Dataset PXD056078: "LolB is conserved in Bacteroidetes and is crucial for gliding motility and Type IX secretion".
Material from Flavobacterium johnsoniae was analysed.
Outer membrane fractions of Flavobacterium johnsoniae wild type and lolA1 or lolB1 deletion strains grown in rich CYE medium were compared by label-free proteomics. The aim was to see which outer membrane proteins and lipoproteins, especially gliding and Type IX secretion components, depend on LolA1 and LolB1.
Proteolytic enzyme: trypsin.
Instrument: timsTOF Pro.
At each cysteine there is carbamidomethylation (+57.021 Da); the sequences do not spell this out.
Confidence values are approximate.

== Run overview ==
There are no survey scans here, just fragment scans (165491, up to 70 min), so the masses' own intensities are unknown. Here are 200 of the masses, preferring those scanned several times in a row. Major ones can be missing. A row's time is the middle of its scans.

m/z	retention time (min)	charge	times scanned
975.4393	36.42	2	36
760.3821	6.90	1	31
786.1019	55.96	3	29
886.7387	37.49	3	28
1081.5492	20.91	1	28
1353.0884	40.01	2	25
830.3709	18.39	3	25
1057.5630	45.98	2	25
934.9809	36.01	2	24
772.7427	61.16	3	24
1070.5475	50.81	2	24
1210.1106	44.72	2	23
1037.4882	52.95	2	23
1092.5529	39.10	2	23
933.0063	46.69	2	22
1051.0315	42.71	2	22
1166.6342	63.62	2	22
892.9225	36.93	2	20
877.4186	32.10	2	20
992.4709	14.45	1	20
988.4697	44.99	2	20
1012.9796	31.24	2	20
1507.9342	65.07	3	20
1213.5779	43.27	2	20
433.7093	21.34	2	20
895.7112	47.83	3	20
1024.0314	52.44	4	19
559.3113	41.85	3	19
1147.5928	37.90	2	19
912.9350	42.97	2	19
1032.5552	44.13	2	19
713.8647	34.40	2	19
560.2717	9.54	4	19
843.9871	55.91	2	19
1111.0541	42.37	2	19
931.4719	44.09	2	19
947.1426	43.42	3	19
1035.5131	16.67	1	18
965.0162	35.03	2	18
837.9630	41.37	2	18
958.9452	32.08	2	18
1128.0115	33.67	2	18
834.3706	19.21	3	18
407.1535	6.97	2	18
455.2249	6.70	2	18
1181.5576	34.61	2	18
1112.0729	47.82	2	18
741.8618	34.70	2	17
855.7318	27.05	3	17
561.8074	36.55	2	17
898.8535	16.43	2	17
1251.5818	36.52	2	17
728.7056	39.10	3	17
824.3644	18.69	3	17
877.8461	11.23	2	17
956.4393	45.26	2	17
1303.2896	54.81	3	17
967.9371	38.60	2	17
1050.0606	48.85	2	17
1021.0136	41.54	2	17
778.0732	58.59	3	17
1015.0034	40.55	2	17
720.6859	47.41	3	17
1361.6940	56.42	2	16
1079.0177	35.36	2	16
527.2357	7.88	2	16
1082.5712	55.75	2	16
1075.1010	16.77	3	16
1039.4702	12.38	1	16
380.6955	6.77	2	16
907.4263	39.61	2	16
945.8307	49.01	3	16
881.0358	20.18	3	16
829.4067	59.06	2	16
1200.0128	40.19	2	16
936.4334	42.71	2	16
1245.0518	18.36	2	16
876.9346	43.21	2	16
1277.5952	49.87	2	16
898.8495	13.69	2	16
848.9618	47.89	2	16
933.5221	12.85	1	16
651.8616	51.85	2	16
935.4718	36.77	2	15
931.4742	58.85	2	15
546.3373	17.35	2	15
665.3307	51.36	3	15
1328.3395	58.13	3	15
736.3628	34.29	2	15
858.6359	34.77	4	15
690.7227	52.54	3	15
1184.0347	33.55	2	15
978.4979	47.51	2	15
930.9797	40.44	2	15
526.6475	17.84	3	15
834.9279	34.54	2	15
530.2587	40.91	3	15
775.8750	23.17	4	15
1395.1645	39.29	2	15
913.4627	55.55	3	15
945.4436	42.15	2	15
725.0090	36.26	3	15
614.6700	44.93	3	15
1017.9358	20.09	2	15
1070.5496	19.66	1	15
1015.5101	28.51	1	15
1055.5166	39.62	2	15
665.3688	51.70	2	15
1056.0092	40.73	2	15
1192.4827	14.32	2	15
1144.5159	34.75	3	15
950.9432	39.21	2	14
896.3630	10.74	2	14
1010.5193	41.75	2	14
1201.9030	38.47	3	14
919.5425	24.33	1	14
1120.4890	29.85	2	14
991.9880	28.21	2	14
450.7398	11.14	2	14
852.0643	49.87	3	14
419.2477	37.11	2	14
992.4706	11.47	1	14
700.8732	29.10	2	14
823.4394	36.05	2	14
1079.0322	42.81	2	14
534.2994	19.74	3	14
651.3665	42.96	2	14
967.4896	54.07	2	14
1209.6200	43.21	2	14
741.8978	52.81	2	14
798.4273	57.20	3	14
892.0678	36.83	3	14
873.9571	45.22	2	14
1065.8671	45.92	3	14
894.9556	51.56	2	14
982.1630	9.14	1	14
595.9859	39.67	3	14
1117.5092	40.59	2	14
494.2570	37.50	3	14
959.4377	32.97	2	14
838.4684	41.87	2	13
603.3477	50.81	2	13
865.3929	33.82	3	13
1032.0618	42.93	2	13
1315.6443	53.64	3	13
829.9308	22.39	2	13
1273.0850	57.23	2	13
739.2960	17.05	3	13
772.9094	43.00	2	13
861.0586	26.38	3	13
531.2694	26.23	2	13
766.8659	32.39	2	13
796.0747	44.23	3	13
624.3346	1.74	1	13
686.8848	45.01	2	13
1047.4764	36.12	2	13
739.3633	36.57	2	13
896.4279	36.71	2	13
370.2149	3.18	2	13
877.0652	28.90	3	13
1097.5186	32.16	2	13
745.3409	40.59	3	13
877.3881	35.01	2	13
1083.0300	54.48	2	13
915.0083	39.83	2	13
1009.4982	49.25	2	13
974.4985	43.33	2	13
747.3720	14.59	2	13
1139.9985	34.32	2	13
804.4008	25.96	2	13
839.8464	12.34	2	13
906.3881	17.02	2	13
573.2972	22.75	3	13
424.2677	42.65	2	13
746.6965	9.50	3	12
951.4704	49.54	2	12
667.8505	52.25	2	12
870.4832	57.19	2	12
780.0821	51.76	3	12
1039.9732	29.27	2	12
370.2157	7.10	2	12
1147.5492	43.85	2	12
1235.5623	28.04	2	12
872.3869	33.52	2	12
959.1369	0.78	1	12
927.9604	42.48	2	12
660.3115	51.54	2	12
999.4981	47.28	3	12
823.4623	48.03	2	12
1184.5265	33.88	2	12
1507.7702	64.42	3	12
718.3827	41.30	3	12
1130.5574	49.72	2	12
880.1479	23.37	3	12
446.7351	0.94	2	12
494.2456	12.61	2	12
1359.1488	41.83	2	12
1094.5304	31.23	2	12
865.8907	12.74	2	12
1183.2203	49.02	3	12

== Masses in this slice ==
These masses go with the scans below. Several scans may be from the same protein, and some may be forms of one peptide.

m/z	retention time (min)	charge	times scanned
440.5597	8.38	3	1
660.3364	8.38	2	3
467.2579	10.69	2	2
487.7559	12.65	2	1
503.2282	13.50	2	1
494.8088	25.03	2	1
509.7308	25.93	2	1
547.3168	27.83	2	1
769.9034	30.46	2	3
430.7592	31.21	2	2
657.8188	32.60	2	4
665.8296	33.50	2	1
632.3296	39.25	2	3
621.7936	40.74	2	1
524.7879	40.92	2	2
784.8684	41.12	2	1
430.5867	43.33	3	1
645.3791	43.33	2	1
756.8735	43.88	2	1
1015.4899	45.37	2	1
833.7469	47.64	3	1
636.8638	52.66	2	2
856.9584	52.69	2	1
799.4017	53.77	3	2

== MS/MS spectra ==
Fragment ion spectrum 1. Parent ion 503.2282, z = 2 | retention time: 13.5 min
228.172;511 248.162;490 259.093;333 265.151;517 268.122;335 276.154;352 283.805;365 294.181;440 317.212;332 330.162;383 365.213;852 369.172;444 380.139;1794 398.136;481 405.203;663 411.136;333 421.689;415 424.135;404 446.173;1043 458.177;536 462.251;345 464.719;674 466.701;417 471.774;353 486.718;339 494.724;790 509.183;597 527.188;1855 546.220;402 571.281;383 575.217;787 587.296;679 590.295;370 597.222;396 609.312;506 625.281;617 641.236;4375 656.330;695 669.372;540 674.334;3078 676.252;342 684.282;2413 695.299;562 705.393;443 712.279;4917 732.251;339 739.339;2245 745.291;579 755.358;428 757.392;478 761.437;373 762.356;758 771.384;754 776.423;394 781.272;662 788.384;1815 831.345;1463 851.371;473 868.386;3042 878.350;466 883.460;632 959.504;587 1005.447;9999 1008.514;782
Call: HEMENAFK
Match confidence: firm, 99%
Source protein: DNA polymerase I (polA, A5FJH6)
Matched peaks:
mz,ion
294.18,y2
365.21,y3
739.34,y6
868.39,y7
527.19,b4
641.24,b5
712.28,b6
590.30,y5-H2O
851.37,y7-NH3
380.14,b3-H2O
509.18,b4-H2O
1005.45,precursor
446.17,internal MENA

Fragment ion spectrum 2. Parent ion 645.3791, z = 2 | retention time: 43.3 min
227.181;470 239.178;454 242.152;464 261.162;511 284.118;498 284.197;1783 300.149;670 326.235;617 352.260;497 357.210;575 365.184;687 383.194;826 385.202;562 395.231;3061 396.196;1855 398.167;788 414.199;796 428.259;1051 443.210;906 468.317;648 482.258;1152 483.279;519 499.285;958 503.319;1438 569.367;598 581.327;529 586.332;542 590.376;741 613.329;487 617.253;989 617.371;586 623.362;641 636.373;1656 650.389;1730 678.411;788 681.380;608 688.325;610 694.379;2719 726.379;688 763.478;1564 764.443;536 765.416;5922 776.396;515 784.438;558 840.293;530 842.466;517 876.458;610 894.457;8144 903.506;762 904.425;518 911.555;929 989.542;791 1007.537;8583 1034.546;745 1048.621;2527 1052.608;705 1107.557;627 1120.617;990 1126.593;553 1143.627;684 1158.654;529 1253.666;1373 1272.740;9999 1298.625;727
Call: QLGDILFDKLK
Match confidence: good, 90%
Source protein: DNA polymerase I (polA, A5FJH6)
Matched peaks:
mz,ion
503.32,y4
650.39,y5
763.48,y6
1048.62,y9
242.15,b2
414.20,b4
1143.63,b10
1126.59,b10-NH3
636.37,precursor-H2O 2+
Probable co-eluting peptide: VAILEAEGITFK (2+, m/z 645.87): b3 284.20, y3 395.23, y6 694.38, y7 765.42, y8 894.46, y9 1007.54

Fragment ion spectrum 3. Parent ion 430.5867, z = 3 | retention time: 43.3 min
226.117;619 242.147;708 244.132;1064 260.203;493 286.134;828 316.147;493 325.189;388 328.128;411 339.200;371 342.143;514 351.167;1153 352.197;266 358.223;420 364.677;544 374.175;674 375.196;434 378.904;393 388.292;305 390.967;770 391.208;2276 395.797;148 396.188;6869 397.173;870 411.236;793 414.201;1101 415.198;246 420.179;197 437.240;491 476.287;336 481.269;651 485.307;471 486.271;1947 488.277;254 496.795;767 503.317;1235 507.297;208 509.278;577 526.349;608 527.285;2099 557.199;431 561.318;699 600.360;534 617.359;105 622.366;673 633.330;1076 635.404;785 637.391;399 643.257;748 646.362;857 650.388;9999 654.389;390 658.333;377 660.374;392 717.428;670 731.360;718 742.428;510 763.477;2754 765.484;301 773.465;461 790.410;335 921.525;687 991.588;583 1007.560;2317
The same neutral mass as scan 2, in a different charge state and at about the same time. Shared peaks include scan 2's b2, b4, y4, y5 and y6.
Call: QLGDILFDKLK
Match confidence: firm, 99%
Source protein: DNA polymerase I (polA, A5FJH6)
Matched peaks:
mz,ion
388.29,y3
503.32,y4
650.39,y5
763.48,y6
991.59,y8
242.15,b2
414.20,b4
527.29,b5
485.31,y4-H2O
396.19,b4-H2O
397.17,b4-NH3
509.28,b5-H2O
622.37,b6-H2O
244.13,internal DK

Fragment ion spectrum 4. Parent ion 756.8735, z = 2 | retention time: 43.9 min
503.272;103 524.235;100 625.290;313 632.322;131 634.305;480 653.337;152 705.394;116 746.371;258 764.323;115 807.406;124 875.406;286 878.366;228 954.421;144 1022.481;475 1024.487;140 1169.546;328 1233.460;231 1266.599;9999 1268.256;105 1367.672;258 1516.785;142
Call: FVPFFENENIEK
Match confidence: firm, 99%
Source protein: DNA polymerase I (polA, A5FJH6)
Matched peaks:
mz,ion
632.32,y5
746.37,y6
875.41,y7
1022.48,y8
1169.55,y9
1266.60,y10
625.29,y10-NH3 2+
764.32,internal PFFENE

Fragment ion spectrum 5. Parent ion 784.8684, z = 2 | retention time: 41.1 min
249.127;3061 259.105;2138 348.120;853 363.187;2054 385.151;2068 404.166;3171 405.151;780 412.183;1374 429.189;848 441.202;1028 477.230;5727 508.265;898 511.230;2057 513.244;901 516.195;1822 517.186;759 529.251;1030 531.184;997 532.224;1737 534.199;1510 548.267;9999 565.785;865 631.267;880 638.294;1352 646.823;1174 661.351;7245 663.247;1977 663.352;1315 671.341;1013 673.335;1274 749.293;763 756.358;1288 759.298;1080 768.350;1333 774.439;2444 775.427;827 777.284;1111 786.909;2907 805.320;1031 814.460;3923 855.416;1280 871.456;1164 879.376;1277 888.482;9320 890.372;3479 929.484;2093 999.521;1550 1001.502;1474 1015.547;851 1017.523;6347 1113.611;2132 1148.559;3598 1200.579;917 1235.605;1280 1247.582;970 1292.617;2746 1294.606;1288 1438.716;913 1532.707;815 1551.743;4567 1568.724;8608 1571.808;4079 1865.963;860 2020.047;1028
Call: EFGSMENLLANTDK
Match confidence: firm, 99%
Source protein: DNA polymerase I (polA, A5FJH6)
Matched peaks:
mz,ion
363.19,y3
477.23,y4
548.27,y5
661.35,y6
774.44,y7
888.48,y8
1017.52,y9
1148.56,y10
1235.61,y11
1292.62,y12
646.82,y12 2+
871.46,y8-NH3
999.52,y9-H2O
565.79,y10-H2O 2+
638.29,y12-NH3 2+
259.11,b2-H2O
534.20,b5-H2O
663.25,b6-H2O
777.28,b7-H2O
890.37,b8-H2O
249.13,a2
1568.72,precursor
348.12,internal SME

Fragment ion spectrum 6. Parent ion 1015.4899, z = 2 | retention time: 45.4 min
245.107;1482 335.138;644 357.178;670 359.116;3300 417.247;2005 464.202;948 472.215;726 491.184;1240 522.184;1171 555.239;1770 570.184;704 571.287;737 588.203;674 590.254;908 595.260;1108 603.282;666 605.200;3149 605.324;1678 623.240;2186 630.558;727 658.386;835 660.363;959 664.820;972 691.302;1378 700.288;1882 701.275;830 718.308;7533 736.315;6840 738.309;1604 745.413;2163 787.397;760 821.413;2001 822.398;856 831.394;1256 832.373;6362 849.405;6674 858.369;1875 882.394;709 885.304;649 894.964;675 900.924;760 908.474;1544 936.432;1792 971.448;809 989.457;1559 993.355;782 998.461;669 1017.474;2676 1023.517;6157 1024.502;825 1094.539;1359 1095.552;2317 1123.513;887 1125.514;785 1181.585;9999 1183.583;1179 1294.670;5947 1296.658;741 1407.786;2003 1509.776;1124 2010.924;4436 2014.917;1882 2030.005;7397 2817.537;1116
Call: DENYTLISADYSQIELR
Match confidence: firm, 99%
Source protein: DNA polymerase I (polA, A5FJH6)
Matched peaks:
mz,ion
417.25,y3
658.39,y5
745.41,y6
908.47,y7
1023.52,y8
1094.54,y9
1181.59,y10
1294.67,y11
359.12,b3
522.18,b4
623.24,b5
736.32,b6
849.41,b7
936.43,b8
718.31,b6-H2O
831.39,b7-H2O
832.37,b7-NH3
989.46,b9-H2O

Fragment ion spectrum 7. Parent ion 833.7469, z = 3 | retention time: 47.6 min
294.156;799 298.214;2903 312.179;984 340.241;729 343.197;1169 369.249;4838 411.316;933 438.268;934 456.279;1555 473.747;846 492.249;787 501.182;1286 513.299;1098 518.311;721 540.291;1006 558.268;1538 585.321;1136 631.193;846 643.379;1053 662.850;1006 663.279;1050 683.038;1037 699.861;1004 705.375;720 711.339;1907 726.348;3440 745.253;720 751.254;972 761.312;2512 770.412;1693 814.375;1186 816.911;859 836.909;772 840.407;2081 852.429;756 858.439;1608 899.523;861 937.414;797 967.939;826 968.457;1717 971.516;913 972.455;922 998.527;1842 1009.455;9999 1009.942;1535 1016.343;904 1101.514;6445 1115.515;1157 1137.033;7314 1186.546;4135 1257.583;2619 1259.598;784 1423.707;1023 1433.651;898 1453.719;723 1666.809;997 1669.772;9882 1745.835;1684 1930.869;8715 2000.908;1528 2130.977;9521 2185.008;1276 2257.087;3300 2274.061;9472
Call: IIAALSGEENMIAAFQNGEDIHR
Match confidence: firm, 99%
Source protein: DNA polymerase I (polA, A5FJH6)
Matched peaks:
mz,ion
312.18,y2
540.29,y4
726.35,y6
840.41,y7
968.46,y8
1115.52,y9
558.27,y9 2+
1186.55,y10
1257.58,y11
937.41,y16 2+
1930.87,y17
1009.46,y18 2+
2130.98,y19
1101.51,y20 2+
1137.03,y21 2+
298.21,b3
369.25,b4
998.53,b10
2000.91,y18-NH3
2185.01,y20-NH3
343.20,internal AALS

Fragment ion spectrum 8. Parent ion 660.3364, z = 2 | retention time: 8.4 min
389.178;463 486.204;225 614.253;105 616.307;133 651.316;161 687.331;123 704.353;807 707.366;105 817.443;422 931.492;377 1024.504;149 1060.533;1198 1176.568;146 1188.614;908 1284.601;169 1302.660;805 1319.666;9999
Call: MKENIEANKDK
Match confidence: firm, 99%
Source protein: DNA polymerase I (polA, A5FJH6)
Matched peaks:
mz,ion
704.35,y6
817.44,y7
931.49,y8
1060.53,y9
1188.61,y10
389.18,b3
616.31,b5
687.33,y6-NH3
486.20,b4-NH3
651.32,precursor-H2O 2+

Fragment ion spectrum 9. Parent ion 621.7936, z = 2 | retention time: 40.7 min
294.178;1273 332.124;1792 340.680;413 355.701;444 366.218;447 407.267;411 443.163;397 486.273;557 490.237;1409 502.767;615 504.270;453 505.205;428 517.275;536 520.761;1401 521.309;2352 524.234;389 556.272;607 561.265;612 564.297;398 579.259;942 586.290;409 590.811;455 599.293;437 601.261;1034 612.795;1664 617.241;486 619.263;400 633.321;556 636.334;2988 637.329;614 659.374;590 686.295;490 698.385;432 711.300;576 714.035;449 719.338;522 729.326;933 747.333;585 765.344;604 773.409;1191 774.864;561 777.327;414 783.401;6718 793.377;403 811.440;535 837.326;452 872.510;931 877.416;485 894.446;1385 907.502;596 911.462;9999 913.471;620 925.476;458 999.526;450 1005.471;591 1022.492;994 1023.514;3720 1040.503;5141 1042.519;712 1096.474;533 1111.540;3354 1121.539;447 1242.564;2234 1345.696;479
Call: MAEQFDNLFK
Match confidence: firm, 99%
Source protein: DNA polymerase I (polA, A5FJH6)
Matched peaks:
mz,ion
294.18,y2
407.27,y3
521.31,y4
636.33,y5
783.40,y6
911.46,y7
1040.50,y8
520.76,y8 2+
1111.54,y9
556.27,y9 2+
332.12,b3
1096.47,b9
894.45,y7-NH3
1022.49,y8-H2O
443.16,b4-NH3
612.80,precursor-H2O 2+
505.21,internal QFDN

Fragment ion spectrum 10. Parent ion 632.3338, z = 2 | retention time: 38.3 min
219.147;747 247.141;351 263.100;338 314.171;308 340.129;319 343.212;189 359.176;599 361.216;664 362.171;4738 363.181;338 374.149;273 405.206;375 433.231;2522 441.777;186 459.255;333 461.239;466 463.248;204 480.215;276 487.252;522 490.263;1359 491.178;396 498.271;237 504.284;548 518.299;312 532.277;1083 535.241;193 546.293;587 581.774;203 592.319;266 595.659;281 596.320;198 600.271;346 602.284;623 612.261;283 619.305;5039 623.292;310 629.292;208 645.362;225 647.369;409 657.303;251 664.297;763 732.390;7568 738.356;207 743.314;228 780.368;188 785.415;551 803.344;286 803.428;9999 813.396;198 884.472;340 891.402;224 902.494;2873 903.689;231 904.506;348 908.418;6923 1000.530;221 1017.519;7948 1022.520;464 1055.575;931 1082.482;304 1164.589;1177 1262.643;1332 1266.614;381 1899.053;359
Call: VFDVALEEVSR
Match confidence: firm, 99%
Source protein: DNA polymerase I (polA, A5FJH6)
Matched peaks:
mz,ion
361.22,y3
490.26,y4
619.31,y5
732.39,y6
803.43,y7
902.49,y8
1017.52,y9
1164.59,y10
247.14,b2
362.17,b3
461.24,b4
532.28,b5
645.36,b6
343.21,y3-H2O
602.28,y5-NH3
785.42,y7-H2O
884.47,y8-H2O
219.15,a2
504.28,a5
314.17,internal ALE

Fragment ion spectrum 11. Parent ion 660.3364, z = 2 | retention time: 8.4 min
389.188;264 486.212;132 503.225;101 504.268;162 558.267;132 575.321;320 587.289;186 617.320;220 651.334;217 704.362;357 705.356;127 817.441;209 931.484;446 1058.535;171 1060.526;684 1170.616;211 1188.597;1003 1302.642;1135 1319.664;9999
Same precursor as scan 8 and at about the same time. Shared peaks include that scan's b3, y6, y7, y8 and y9.
Call: MKENIEANKDK
Match confidence: firm, 99%
Source protein: DNA polymerase I (polA, A5FJH6)
Matched peaks:
mz,ion
504.27,y4
575.32,y5
704.36,y6
817.44,y7
931.48,y8
1060.53,y9
389.19,b3
503.23,b4
1058.54,b9
587.29,b10 2+
1170.62,y10-H2O
651.33,precursor-H2O 2+
1319.66,precursor

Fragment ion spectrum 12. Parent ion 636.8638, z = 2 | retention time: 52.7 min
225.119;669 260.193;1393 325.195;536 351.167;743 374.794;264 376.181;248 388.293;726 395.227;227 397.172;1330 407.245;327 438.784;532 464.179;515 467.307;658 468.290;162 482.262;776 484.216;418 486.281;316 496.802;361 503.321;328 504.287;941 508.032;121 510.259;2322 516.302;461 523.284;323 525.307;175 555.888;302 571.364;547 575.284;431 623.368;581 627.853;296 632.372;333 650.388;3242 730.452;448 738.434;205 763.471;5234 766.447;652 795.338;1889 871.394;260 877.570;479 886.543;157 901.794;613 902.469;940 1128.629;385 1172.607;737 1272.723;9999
Compared with scan 3, the neutral mass is about 17.03 Da lighter. The peaks in common include that scan's y3, y4, y5 and y6. Shifted by that mass: scan 3's b2 to 225.12, b4 to 397.17, b5 to 510.26.
Call: (-17.03)-QLGDILFDKLK
Match confidence: firm, 99%
Source protein: DNA polymerase I (polA, A5FJH6)
Matched peaks:
mz,ion
260.19,y2
388.29,y3
503.32,y4
650.39,y5
763.47,y6
438.78,y7 2+
225.12,b2
397.17,b4
510.26,b5
632.37,y5-H2O
516.30,y9-NH3 2+
482.26,a5
627.85,precursor-H2O 2+
1272.72,precursor

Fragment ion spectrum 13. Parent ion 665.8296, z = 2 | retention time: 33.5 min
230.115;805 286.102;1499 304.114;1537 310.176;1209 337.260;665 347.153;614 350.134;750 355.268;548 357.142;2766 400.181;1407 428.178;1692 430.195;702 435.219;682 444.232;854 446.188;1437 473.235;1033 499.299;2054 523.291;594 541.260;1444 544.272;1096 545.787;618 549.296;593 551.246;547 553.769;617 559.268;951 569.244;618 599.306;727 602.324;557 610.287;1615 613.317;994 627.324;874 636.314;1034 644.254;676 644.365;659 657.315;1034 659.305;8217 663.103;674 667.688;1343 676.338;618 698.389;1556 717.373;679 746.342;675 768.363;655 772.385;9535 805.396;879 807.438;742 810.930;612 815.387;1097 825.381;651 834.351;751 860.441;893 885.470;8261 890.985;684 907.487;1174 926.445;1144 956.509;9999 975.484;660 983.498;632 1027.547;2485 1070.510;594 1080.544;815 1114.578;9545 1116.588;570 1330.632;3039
Call: SESAALIDAYYK
Match confidence: firm, 99%
Source protein: DNA polymerase I (polA, A5FJH6)
Matched peaks:
mz,ion
310.18,y2
473.24,y3
544.27,y4
659.31,y5
772.39,y6
885.47,y7
956.51,y8
1027.55,y9
1114.58,y10
304.11,b3
446.19,b5
559.27,b6
286.10,b3-H2O
357.14,b4-H2O
428.18,b5-H2O
541.26,b6-H2O
657.32,precursor-NH3 2+
230.12,internal SAA
350.13,internal DAY

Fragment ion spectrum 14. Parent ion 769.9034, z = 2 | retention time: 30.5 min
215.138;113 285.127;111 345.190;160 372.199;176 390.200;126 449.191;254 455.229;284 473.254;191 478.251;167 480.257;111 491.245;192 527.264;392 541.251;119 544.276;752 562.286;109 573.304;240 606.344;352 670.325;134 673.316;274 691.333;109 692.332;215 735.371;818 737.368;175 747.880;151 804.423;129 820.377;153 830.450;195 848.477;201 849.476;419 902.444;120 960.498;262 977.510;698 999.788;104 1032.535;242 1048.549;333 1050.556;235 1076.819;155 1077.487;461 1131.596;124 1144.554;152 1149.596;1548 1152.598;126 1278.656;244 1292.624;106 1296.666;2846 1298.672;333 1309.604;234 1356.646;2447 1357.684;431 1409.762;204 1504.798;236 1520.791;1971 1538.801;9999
Call: EIFTAELEKTETK
Match confidence: firm, 99%
Source protein: DNA polymerase I (polA, A5FJH6)
Matched peaks:
mz,ion
478.25,y4
606.34,y5
848.48,y7
977.51,y8
1048.55,y9
1149.60,y10
1296.67,y11
1409.76,y12
390.20,b3
491.25,b4
562.29,b5
691.33,b6
804.42,b7
830.45,y7-H2O
960.50,y8-NH3
480.26,y8-H2O 2+
1131.60,y10-H2O
1278.66,y11-H2O
372.20,b3-H2O
544.28,b5-H2O
673.32,b6-H2O
215.14,a2
1538.80,precursor

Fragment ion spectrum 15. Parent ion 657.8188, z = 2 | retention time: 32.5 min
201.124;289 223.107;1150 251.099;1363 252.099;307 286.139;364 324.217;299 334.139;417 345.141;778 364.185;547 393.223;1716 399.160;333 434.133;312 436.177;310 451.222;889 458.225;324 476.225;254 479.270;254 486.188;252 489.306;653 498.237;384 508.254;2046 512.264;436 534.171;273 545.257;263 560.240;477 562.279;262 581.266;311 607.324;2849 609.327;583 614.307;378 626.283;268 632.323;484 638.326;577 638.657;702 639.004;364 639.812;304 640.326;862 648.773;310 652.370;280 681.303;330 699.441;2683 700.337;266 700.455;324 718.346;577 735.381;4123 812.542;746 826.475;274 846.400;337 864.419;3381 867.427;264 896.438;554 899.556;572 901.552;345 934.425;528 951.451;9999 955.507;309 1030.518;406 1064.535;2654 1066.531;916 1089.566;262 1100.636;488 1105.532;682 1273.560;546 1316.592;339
Call: SYISEQVDFAR
Match confidence: firm, 99%
Source protein: DNA polymerase I (polA, A5FJH6)
Matched peaks:
mz,ion
393.22,y3
508.25,y4
607.32,y5
735.38,y6
864.42,y7
951.45,y8
476.23,y8 2+
1064.54,y9
614.31,y10 2+
251.10,b2
364.19,b3
451.22,b4
718.35,y6-NH3
846.40,y7-H2O
934.43,y8-NH3
223.11,a2
201.12,internal IS
334.14,internal DFA
345.14,internal SEQ
458.23,internal ISEQ

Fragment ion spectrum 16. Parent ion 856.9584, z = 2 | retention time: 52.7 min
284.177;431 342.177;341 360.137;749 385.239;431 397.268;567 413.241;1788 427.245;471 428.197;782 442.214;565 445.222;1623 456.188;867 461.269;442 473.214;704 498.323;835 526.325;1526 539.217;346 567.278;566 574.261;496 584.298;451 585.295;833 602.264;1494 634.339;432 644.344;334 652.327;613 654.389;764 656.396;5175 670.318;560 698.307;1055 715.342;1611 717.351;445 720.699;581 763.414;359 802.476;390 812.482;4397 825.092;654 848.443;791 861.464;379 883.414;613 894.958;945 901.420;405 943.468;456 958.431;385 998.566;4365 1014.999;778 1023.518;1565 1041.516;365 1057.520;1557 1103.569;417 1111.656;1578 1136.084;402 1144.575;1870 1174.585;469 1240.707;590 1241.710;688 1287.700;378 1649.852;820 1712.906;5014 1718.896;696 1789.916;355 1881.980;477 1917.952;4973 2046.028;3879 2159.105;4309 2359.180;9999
Call: MGNGIEIWGVPEVLAK
Match confidence: good, 90%
Source protein: DNA polymerase I (polA, A5FJH6)
Matched peaks:
mz,ion
656.40,y6
812.48,y8
998.57,y9
1111.66,y10
1240.71,y11
360.14,b4
473.21,b5
602.26,b6
715.34,b7
901.42,b8
958.43,b9
1057.52,b10
456.19,b5-NH3
698.31,b7-NH3
883.41,b8-H2O
445.22,a5
574.26,a6
848.44,precursor-NH3 2+
1712.91,precursor
342.18,internal GNGI
1241.71,y11 iso1
Probable co-eluting peptide: VIAELQEAADLMLAADDKNVTVNK (3+, m/z 857.78): b4 413.24, y4 461.27, b5 526.33, y7 802.48, y10 1103.57, y18 1917.95, y20 2159.11, y22 2359.18

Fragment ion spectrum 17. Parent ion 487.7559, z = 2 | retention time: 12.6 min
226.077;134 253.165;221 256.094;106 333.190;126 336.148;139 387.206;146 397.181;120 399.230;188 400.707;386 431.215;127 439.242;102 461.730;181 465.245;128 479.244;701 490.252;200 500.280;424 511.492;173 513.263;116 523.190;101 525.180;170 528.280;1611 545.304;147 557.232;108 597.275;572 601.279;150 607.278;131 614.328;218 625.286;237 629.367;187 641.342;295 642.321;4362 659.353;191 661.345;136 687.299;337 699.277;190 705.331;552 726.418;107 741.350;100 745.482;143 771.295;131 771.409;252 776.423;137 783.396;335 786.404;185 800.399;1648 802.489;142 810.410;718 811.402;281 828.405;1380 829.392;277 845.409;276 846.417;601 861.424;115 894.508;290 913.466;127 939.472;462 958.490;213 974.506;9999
Call: LREENWK
Match confidence: firm, 98%
Source protein: DNA polymerase I (polA, A5FJH6)
Matched peaks:
mz,ion
333.19,y2
705.33,y5
861.42,y6
431.22,y6 2+
399.23,b3
528.28,b4
642.32,b5
828.41,b6
687.30,y5-H2O
253.17,b2-NH3
625.29,b5-NH3
500.28,a4
614.33,a5
479.24,precursor-NH3 2+
974.51,precursor

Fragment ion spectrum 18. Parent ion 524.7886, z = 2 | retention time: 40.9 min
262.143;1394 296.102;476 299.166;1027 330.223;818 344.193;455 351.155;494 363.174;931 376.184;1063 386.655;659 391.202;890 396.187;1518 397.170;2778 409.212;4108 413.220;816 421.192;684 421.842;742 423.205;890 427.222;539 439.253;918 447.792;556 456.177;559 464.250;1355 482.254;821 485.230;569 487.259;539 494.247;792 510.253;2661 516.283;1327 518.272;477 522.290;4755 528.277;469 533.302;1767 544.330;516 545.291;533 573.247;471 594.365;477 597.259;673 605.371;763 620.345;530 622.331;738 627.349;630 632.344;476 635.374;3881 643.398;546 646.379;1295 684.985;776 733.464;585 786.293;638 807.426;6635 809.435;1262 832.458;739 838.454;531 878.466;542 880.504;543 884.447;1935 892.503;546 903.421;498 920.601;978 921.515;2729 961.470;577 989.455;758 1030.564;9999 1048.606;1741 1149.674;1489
Relative to scan 3, this peptide measures about 241.18 Da lighter. Shifted by that mass: that scan's y4 to 262.14 (y2 here), y5 to 409.21 (y3 here), y6 to 522.29 (y4 here).
Call: QLGDILFDK
Match confidence: firm, 99%
Source protein: DNA polymerase I (polA, A5FJH6)
Matched peaks:
mz,ion
262.14,y2
409.21,y3
522.29,y4
635.37,y5
807.43,y7
299.17,b3
391.20,y3-H2O
396.19,b4-H2O
397.17,b4-NH3
510.25,b5-NH3
884.45,b8-H2O
516.28,precursor-NH3 2+
376.18,internal LFD

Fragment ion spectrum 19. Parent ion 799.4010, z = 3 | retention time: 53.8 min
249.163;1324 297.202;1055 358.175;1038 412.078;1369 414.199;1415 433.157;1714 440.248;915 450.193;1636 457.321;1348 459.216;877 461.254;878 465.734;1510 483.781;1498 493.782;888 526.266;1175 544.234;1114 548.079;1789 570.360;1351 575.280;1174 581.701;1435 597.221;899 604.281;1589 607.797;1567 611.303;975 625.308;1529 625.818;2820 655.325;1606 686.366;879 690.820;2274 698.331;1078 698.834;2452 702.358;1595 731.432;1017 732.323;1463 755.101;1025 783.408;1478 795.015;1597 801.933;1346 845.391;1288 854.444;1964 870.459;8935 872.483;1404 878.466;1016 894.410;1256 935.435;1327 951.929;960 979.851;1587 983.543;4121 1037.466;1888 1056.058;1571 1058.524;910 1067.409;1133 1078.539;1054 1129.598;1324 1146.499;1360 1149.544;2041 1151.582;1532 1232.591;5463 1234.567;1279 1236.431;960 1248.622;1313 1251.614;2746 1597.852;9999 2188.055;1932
Call: TGQYATGEEVLTYLANDNPIVK
Match confidence: tentative, 60%
Source protein: DNA polymerase I (polA, A5FJH6), if the peptide is right
Matched peaks:
mz,ion
570.36,y5
870.46,y8
983.54,y9
450.19,b4
1149.54,b11
1129.60,y10-NH3

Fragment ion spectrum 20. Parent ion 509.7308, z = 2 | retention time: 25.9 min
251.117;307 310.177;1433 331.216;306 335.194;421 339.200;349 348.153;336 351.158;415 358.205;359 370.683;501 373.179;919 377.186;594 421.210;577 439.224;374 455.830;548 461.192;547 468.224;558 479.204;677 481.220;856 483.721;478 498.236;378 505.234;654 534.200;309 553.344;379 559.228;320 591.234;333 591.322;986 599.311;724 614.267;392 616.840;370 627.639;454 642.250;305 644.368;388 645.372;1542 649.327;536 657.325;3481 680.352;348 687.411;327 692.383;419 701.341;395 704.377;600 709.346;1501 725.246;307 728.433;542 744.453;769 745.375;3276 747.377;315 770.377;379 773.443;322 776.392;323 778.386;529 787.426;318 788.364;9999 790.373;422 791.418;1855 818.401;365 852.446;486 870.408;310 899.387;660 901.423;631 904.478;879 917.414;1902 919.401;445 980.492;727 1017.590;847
Call: TEMFAEYK
Match confidence: firm, 99%
Source protein: DNA polymerase I (polA, A5FJH6)
Matched peaks:
mz,ion
310.18,y2
439.22,y3
657.33,y5
788.36,y6
917.41,y7
421.21,y3-H2O
899.39,y7-H2O

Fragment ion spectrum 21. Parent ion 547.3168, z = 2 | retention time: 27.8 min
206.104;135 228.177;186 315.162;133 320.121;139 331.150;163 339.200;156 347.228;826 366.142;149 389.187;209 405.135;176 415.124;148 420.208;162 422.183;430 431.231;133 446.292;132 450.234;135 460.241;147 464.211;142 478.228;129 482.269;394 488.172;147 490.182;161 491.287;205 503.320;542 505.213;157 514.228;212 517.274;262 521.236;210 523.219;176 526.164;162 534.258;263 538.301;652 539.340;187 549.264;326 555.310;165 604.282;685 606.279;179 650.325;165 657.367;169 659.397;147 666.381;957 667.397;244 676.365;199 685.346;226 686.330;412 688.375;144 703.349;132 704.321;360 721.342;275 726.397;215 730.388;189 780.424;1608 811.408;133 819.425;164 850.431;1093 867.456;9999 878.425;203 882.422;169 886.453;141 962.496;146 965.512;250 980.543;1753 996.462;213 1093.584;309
Call: ILSNYGVTVK
Match confidence: firm, 99%
Source protein: DNA polymerase I (polA, A5FJH6)
Matched peaks:
mz,ion
347.23,y3
446.29,y4
503.32,y5
666.38,y6
780.42,y7
867.46,y8
980.54,y9
850.43,y8-NH3
478.23,internal LSNY

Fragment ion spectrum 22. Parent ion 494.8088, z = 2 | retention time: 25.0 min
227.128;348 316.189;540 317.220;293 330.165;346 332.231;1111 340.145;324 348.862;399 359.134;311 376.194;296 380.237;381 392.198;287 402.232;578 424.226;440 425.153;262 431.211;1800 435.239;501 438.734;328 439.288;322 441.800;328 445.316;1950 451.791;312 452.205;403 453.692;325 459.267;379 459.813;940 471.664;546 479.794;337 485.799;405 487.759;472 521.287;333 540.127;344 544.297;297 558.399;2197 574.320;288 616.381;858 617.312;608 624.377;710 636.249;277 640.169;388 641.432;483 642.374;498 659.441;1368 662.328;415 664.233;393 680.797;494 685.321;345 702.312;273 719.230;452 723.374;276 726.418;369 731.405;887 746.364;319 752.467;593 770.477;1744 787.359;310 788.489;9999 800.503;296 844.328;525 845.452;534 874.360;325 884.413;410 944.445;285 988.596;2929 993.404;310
Call: SIETLIGKK
Match confidence: firm, 99%
Source protein: DNA polymerase I (polA, A5FJH6)
Matched peaks:
mz,ion
332.23,y3
445.32,y4
558.40,y5
659.44,y6
788.49,y7
330.17,b3
431.21,b4
544.30,b5
641.43,y6-H2O
770.48,y7-H2O
485.80,precursor-H2O 2+

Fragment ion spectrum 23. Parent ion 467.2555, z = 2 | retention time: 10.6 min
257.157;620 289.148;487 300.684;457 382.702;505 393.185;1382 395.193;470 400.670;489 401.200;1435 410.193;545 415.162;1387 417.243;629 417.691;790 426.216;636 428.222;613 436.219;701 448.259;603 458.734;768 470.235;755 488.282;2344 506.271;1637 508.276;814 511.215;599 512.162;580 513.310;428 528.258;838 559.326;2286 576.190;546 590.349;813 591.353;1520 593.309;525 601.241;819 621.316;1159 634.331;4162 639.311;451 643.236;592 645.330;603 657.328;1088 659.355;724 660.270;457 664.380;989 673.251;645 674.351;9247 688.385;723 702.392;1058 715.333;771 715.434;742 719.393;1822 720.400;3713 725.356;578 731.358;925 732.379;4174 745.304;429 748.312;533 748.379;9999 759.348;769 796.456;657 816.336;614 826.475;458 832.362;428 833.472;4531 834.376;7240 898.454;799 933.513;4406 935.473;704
Call: GKNQLSMR
Match confidence: good, 90%
Source protein: DNA polymerase I (polA, A5FJH6)
Matched peaks:
mz,ion
393.19,y3
506.27,y4
634.33,y5
748.38,y6
428.22,b4
731.36,y6-NH3
458.73,precursor-NH3 2+

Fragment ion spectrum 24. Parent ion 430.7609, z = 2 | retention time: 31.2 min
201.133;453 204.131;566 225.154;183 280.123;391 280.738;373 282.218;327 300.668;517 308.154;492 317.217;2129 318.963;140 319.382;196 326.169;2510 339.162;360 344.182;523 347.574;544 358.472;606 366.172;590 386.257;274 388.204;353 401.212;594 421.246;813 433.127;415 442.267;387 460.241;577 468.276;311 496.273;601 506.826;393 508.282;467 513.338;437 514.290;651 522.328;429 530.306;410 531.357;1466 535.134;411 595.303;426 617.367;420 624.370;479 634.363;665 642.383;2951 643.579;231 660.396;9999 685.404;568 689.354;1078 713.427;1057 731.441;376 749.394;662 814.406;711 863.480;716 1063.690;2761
Against scan 22, this peptide measures about 128.10 Da lighter. Shifted by that mass: that scan's y3 to 204.13 (y2 here), y4 to 317.22 (y3 here), y6 to 531.36 (y5 here), y7 to 660.40 (y6 here).
Call: SIETLIGK
Match confidence: fair, 70%
Source protein: DNA polymerase I (polA, A5FJH6), if the peptide is right
Matched peaks:
mz,ion
204.13,y2
317.22,y3
531.36,y5
660.40,y6
513.34,y5-H2O
642.38,y6-H2O
326.17,internal IET-H2O
344.18,internal IET

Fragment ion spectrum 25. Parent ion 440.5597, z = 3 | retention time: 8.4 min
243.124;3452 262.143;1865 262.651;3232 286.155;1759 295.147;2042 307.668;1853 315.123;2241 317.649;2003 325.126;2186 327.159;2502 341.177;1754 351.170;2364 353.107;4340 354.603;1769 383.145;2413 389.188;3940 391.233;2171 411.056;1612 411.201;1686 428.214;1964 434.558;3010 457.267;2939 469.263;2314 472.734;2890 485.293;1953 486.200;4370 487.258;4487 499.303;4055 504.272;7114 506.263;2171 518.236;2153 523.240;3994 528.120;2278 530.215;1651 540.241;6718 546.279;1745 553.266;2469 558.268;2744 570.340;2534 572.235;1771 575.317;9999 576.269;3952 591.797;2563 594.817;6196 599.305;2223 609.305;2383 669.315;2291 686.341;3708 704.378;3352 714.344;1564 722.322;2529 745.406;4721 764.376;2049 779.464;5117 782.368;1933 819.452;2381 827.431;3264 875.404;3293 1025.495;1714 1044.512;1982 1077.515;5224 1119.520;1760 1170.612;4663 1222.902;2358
The same neutral mass as scan 11, in a different charge state and at about the same time. Recurring here: that scan's b3, y4 and y5.
Call: MKENIEANKDK
Match confidence: firm, 99%
Source protein: DNA polymerase I (polA, A5FJH6)
Matched peaks:
mz,ion
262.14,y2
504.27,y4
575.32,y5
594.82,y10 2+
389.19,b3
487.26,y4-NH3
686.34,y6-H2O
1170.61,y10-H2O
486.20,b4-NH3
434.56,precursor-H2O 3+
428.21,internal NIEA

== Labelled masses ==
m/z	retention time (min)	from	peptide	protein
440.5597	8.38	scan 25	MKENIEANKDK	polA
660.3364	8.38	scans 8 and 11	MKENIEANKDK	polA
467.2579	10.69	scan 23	GKNQLSMR	polA
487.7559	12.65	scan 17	LREENWK	polA
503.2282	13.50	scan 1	HEMENAFK	polA
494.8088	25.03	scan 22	SIETLIGKK	polA
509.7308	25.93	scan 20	TEMFAEYK	polA
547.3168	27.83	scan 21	ILSNYGVTVK	polA
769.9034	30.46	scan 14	EIFTAELEKTETK	polA
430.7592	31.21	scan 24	SIETLIGK (uncertain)	polA, if the peptide is right
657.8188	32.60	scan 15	SYISEQVDFAR	polA
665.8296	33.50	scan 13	SESAALIDAYYK	polA
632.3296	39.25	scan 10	VFDVALEEVSR	polA
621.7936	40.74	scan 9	MAEQFDNLFK	polA
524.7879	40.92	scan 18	QLGDILFDK	polA
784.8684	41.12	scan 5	EFGSMENLLANTDK	polA
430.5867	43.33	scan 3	QLGDILFDKLK	polA
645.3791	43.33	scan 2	QLGDILFDKLK	polA
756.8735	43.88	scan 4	FVPFFENENIEK	polA
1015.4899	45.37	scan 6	DENYTLISADYSQIELR	polA
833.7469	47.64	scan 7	IIAALSGEENMIAAFQNGEDIHR	polA
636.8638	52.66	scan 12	(-17.03)-QLGDILFDKLK	polA
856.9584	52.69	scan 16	MGNGIEIWGVPEVLAK	polA
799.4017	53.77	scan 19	TGQYATGEEVLTYLANDNPIVK (uncertain)	polA, if the peptide is right

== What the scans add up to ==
- Scans 1, 2, 3, 4, 5, 6, 7, 8, 9, 10, 11, 12, 13, 14, 15, 16, 17, 18, 20, 21, 22, 23 and 25: 19 peptides of DNA polymerase I (polA, A5FJH6). These scans cover residues 71-78, 157-172, 212-225, 230-240, 285-294, 424-435, 446-455, 490-506, 529-541, 603-613, 717-756, 762-772, 803-814, 821-831, 888-894 and 923-930 of its 949 residues. Scans 19 and 24 may belong here too.